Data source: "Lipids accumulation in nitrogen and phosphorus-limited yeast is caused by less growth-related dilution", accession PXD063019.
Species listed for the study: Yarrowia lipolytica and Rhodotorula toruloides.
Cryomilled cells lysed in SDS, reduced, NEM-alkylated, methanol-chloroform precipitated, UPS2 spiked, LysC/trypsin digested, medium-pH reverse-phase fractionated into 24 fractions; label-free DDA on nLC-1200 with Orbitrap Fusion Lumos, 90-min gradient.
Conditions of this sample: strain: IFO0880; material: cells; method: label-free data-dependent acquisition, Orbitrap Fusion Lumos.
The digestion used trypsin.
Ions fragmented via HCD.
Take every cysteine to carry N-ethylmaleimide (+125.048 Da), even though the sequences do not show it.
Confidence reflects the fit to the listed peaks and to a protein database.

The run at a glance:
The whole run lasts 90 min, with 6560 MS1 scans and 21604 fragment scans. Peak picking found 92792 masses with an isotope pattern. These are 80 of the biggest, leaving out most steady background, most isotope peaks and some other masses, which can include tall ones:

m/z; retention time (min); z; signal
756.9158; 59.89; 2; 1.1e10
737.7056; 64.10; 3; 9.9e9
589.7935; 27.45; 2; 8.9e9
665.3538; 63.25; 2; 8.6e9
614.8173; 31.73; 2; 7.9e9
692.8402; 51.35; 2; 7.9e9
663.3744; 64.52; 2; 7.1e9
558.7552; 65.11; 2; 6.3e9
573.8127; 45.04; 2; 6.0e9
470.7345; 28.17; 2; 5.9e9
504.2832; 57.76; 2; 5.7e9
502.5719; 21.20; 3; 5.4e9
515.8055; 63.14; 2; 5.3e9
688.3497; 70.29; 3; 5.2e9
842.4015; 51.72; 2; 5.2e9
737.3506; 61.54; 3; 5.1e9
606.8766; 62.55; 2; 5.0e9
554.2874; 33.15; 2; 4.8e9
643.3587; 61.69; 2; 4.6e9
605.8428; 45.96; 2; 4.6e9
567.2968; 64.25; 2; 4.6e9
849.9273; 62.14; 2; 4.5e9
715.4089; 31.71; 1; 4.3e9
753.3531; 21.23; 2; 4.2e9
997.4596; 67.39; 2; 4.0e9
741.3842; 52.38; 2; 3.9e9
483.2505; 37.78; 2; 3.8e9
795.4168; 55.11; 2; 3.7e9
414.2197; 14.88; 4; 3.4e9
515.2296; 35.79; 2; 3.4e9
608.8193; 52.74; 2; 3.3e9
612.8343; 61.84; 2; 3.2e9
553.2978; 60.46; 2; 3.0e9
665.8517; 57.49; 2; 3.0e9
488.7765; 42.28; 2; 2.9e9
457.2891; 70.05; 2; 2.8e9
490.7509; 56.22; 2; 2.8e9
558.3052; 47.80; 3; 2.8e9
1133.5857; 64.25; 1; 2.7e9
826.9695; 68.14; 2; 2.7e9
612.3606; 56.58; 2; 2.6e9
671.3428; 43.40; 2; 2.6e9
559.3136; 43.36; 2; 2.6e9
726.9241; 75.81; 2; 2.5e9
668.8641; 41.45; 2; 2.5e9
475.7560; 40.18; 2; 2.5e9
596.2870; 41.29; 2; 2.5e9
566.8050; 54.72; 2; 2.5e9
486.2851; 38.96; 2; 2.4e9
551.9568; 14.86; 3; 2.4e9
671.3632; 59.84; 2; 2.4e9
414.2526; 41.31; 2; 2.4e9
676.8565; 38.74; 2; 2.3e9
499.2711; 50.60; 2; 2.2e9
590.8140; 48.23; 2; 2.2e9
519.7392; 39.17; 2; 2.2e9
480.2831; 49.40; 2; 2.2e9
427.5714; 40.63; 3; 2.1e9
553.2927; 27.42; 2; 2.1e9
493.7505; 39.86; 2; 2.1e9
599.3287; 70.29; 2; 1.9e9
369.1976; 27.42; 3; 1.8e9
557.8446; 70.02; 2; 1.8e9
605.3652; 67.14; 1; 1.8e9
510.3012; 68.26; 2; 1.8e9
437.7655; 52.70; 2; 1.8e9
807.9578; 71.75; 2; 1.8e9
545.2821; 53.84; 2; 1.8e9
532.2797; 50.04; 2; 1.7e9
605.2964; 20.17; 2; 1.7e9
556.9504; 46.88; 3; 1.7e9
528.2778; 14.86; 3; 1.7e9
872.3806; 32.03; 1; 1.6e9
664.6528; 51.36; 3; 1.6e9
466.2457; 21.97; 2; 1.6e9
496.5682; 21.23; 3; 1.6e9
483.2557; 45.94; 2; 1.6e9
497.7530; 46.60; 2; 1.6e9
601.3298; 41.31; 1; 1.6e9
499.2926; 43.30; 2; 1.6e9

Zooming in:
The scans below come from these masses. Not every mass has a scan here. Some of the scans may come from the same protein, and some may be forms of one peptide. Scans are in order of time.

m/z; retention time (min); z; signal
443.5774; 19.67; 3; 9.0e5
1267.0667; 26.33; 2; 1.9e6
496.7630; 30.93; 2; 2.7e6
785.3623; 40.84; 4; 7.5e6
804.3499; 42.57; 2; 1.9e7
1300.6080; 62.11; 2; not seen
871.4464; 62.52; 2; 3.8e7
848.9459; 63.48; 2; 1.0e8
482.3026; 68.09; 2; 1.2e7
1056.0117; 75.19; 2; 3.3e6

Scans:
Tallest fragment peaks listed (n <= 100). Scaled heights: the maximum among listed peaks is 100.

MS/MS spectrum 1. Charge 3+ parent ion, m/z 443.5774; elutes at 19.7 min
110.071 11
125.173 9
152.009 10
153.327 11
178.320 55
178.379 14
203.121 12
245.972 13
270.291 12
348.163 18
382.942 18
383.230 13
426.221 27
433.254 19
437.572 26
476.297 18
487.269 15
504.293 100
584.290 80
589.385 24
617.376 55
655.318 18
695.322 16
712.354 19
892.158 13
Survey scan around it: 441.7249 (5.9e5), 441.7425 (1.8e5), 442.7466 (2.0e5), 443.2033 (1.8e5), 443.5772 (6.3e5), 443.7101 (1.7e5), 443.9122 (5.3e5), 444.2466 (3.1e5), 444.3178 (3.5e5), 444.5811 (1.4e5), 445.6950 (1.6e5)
Fragment ions: 110.071 Imm-H, 348.163 y6-NH3++, 426.221 y3, 433.254 b3, 437.572 precursor-H2O+++, 476.297 a4, 487.269 b4-NH3, 504.293 b4, 584.290 y5, 589.385 a5, 617.376 b5, 695.322 y6-NH3, 712.354 y6
Plausible peptides:
1. RYIALQGTHNR [high, 99%]

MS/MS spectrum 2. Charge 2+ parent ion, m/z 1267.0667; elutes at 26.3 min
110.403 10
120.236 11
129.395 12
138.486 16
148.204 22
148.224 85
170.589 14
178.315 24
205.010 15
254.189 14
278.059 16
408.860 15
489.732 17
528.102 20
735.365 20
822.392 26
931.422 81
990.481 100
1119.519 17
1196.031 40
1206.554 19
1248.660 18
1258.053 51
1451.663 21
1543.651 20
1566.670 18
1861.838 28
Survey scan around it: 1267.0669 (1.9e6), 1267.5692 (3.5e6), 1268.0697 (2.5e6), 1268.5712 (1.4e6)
Fragment ions: 735.365 y7, 822.392 y8, 931.422 y19++, 990.481 y10, 1119.519 y11, 1196.031 y25++, 1206.554 y12, 1258.053 precursor-H2O++, 1451.663 y15, 1543.651 b17, 1566.670 y16, 1861.838 y19
Plausible peptides:
1. AAGGEQTGPPTDSSASEPASTSSSPTR [fairly high, 90%]

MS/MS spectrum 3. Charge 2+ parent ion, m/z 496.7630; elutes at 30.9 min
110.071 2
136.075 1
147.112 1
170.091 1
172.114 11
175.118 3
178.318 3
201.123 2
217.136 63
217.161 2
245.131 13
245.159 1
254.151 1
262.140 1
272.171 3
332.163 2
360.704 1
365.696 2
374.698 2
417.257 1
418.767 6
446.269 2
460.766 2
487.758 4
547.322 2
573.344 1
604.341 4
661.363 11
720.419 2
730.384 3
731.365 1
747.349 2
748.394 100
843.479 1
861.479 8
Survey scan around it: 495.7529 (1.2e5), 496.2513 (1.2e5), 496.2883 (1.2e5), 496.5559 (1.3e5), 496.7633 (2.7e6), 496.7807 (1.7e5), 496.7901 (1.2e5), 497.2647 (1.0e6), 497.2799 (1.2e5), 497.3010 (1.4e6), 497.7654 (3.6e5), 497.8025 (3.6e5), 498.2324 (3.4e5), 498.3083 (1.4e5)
Fragment ions: 175.118 y1, 201.123 internal IS, 217.136 a2, 245.131 b2, 332.163 b3, 365.696 y8-H2O++, 374.698 y8++, 446.269 y4, 487.758 precursor-H2O++, 547.322 y5, 604.341 y6, 661.363 y7, 730.384 y8-H2O, 731.365 y8-NH3, 748.394 y8, 843.479 y9-H2O, 861.479 y9
Plausible peptides:
1. MISGGTTGLR [high, 99%]

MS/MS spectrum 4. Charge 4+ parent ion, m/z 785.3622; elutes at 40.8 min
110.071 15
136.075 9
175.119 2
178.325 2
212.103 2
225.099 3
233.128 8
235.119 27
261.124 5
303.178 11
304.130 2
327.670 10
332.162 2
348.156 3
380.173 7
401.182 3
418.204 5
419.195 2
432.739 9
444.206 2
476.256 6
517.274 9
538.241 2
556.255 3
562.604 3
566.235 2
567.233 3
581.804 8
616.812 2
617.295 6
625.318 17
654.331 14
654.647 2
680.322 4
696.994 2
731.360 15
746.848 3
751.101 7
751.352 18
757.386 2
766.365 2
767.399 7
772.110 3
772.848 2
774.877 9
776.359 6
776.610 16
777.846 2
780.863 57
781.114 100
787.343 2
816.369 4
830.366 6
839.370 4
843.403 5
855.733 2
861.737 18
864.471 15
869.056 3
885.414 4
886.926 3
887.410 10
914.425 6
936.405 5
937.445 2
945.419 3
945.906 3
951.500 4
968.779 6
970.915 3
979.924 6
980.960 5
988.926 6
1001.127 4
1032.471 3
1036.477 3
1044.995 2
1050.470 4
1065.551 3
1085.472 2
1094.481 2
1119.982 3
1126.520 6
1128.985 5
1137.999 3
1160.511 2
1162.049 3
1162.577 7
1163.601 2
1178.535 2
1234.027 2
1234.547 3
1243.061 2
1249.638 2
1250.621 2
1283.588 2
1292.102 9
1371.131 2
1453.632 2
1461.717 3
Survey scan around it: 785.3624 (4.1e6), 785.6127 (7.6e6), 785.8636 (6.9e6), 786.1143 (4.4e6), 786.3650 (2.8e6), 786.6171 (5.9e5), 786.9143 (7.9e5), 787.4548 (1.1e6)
Fragment ions: 110.071 Imm-H, 136.075 Imm-Y, 175.119 y1, 212.103 internal PN, 225.099 internal SH, 233.128 internal PY-CO, 235.119 b2, 261.124 internal PY, 303.178 y3, 327.670 y6++, 332.162 internal APY, 348.156 internal PYS, 380.173 b3-H2O, 401.182 y4-NH3, 418.204 y4, 419.195 internal PYSA, 432.739 y8++, 444.206 b8++, 476.256 y9++, 517.274 y5, 538.241 b5-H2O, 556.255 b5, 562.604 y16+++, 581.804 y11++, 616.812 y12-NH3++, 625.318 y12++, 654.331 y6, 696.994 y20+++, 731.360 y14++, 751.101 y28++++, 751.352 y21+++, 766.365 y15-NH3++, 774.877 y15++, 780.863 precursor-H2O++++, 781.114 precursor-NH3++++, 787.343 b14-NH3++, 816.369 b7, 830.366 b15-H2O++, 839.370 b15++, 843.403 y16++, 861.737 y24+++, 864.471 y8, 885.414 y25+++, 886.926 y17++, 887.410 b8, 914.425 y26+++, 936.405 b17-H2O++, 937.445 y18++, 945.419 b17++, 951.500 y9, 968.779 y27+++, 979.924 b18-H2O++, 980.960 y19++, 988.926 b18++, 1001.127 y28+++, 1032.471 b9-H2O, 1036.477 y20-NH3++, 1044.995 y20++, 1050.470 b9, 1065.551 y10, 1085.472 b20-H2O++, 1094.481 b20++, 1126.520 y21++, 1128.985 b21-H2O++, 1137.999 b21++, 1160.511 b10-H2O, 1162.049 y22++, 1178.535 b10, 1234.547 b23-NH3++, 1243.061 b23++, 1249.638 y12, 1283.588 y24-NH3++, 1292.102 y24++, 1371.131 y26++, 1453.632 b13, 1461.717 y14
Plausible peptides:
1. HPYSAPYAYQSTSHSPDSPNSPIHVDGAR [high, 99%]

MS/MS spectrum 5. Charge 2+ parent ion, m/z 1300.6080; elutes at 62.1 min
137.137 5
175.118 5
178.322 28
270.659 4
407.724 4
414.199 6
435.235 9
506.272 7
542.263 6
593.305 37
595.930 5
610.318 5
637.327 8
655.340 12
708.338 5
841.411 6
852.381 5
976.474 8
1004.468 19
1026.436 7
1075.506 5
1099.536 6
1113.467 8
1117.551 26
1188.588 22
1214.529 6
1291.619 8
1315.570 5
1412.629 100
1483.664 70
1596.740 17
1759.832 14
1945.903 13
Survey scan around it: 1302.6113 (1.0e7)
Fragment ions: -
Plausible peptides: unidentified

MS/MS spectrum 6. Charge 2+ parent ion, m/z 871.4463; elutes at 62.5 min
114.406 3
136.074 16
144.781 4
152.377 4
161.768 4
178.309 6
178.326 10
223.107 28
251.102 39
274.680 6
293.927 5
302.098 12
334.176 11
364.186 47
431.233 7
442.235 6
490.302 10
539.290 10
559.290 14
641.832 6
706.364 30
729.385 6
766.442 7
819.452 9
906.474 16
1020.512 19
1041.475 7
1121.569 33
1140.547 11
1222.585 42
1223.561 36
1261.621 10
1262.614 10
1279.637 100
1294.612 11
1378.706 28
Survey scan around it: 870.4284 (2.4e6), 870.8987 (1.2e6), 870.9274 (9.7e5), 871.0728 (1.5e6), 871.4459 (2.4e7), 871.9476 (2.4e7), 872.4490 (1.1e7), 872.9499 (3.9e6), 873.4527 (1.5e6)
Fragment ions: 136.074 Imm-Y, 223.107 a2, 251.102 b2, 364.186 b3, 431.233 y3, 559.290 y4, 706.364 y5, 819.452 y6, 906.474 y7, 1020.512 y8, 1121.569 y9, 1261.621 y11-H2O, 1262.614 y11-NH3, 1279.637 y11, 1294.612 b12-NH3, 1378.706 y12
Plausible peptides:
1. SYLVGTTNSIFQQQR [high, 99%]

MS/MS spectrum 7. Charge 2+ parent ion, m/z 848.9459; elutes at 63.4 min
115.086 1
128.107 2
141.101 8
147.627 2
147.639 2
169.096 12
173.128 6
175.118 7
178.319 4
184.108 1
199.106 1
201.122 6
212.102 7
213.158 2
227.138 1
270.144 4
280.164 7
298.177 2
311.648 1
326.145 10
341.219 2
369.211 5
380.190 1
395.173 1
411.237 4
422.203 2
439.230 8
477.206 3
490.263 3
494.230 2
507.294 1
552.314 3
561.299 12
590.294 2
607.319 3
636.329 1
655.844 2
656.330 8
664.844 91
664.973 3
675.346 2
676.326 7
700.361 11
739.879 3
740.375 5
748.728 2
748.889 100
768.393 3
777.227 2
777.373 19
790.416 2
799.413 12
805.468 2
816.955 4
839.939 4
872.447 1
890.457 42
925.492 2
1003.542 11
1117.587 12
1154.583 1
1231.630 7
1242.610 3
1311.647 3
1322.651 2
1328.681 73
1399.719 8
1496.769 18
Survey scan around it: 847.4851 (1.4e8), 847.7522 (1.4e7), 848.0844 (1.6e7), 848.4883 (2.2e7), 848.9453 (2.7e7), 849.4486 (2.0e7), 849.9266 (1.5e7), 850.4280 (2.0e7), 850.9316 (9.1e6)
Fragment ions: 141.101 internal PA-CO, 169.096 internal PA, 173.128 a2, 175.118 y1, 184.108 internal PN-CO, 199.106 internal TP, 201.122 b2, 212.102 internal PN, 270.144 internal TPA, 280.164 b3-H2O, 298.177 b3, 326.145 internal PNN, 341.219 a4, 369.211 b4, 380.190 internal PAPN, 439.230 internal PNNI, 490.263 y4, 552.314 internal PNNIL, 561.299 y5, 607.319 internal PAPNNI, 655.844 y12-H2O++, 656.330 y12-NH3++, 664.844 y12++, 676.326 y6, 700.361 y13++, 739.879 y14-H2O++, 740.375 y14-NH3++, 748.889 y14++, 777.373 y7, 790.416 b8-NH3, 799.413 y15++, 839.939 precursor-H2O++, 872.447 y8-H2O, 890.457 y8, 1003.542 y9, 1117.587 y10, 1231.630 y11, 1311.647 y12-NH3, 1328.681 y12, 1399.719 y13, 1496.769 y14
Plausible peptides:
1. VTPAPNNILTDASLDR [high, 99%]

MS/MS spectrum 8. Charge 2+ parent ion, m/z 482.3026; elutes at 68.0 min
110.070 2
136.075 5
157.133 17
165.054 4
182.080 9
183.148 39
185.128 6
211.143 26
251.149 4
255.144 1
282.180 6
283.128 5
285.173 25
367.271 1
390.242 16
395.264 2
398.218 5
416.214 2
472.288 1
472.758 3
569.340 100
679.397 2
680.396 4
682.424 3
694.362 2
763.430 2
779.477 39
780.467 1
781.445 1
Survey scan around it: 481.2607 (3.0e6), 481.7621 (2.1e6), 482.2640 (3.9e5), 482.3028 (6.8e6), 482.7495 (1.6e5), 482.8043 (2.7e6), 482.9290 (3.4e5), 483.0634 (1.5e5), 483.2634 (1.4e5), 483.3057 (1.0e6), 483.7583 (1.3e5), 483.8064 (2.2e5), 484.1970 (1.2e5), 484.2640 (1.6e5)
Fragment ions: 157.133 a2, 183.148 internal LP-CO, 185.128 b2, 211.143 internal LP, 255.144 y2-NH3, 282.180 b3, 285.173 y5++, 367.271 a4, 390.242 y7++, 395.264 b4, 472.288 y4, 569.340 y5, 682.424 y6, 779.477 y7
Plausible peptides:
1. ALPIPSLPR [high, 99%]

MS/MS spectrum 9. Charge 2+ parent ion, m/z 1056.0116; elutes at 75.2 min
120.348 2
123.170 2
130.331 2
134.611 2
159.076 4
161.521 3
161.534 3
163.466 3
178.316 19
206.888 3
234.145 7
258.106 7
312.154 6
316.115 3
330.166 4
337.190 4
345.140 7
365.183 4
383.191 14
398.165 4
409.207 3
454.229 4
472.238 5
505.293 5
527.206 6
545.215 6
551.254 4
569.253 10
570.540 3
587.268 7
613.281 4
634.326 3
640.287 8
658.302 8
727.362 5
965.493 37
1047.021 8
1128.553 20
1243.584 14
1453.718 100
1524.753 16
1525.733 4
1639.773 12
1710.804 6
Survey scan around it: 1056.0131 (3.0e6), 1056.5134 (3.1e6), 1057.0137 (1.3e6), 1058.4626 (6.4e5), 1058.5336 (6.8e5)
Fragment ions: 159.076 internal SA, 234.145 y2, 258.106 internal AAD, 312.154 b3-H2O, 330.166 b3, 345.140 internal SAAD, 383.191 b4-H2O, 454.229 b5-H2O, 472.238 b5, 505.293 y5, 569.253 b6-H2O, 587.268 b6, 613.281 y11-H2O++, 640.287 b7-H2O, 658.302 b7, 727.362 y13++, 965.493 y9, 1128.553 y10, 1243.584 b12, 1453.718 y13, 1524.753 y14, 1639.773 y15, 1710.804 y16
Plausible peptides:
1. ELSAADAPIDYPSFESAISK [high, 99%]

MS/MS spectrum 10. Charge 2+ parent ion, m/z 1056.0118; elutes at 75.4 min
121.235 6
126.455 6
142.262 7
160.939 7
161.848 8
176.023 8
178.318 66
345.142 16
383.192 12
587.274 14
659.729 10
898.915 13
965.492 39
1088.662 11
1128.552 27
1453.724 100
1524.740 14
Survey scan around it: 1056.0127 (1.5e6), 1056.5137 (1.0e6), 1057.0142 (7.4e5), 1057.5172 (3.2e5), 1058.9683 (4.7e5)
The same precursor as scan 9 and at about the same time. Recurring here: that scan's b6, y9, y10, y13 and y14.
Fragment ions: 345.142 internal SAAD, 383.192 b4-H2O, 587.274 b6, 965.492 y9, 1128.552 y10, 1453.724 y13, 1524.740 y14
Plausible peptides:
1. ELSAADAPIDYPSFESAISK [low, 60%]
2. other [low, 40%]

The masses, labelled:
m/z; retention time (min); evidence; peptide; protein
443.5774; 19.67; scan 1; RYIALQGTHNR; FGENESH: predicted gene_2.151 protein (A0A0K3CD60)
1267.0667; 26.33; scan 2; AAGGEQTGPPTDSSASEPASTSSSPTR; Transport protein Avl9-domain containing protein (A0A0K3CJU6)
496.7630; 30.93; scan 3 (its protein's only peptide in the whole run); MISGGTTGLR; RHTO0S15e01530g1_1 (A0A061BCQ0) (rests on one peptide)
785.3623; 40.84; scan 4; HPYSAPYAYQSTSHSPDSPNSPIHVDGAR; FGENESH: predicted gene_2.151 protein (A0A0K3CD60)
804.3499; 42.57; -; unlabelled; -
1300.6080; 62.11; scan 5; unlabelled; -
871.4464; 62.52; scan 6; SYLVGTTNSIFQQQR; Transport protein Avl9-domain containing protein (A0A0K3CJU6)
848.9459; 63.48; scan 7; VTPAPNNILTDASLDR; FGENESH: predicted gene_2.151 protein (A0A0K3CD60)
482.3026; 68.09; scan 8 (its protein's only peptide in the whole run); ALPIPSLPR; Elongation of fatty acids protein (A0A2T0A3Z3) (rests on one peptide)
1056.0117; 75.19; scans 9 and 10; ELSAADAPIDYPSFESAISK; FGENESH: predicted gene_2.151 protein (A0A0K3CD60)

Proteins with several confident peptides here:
- Scans 1, 4, 7 and 9: 4 peptides of FGENESH: predicted gene_2.151 protein (FGENESH: predicted gene_2.151, A0A0K3CD60). These scans cover residues 39-67, 205-224, 539-554 and 618-628 of its 927 residues. Scan 10 may belong here too.
- Scans 2 and 6: 2 peptides of Transport protein Avl9-domain containing protein (FGENESH: predicted gene_6.254, A0A0K3CJU6). These scans cover residues 2-28 and 468-482 of its 1002 residues.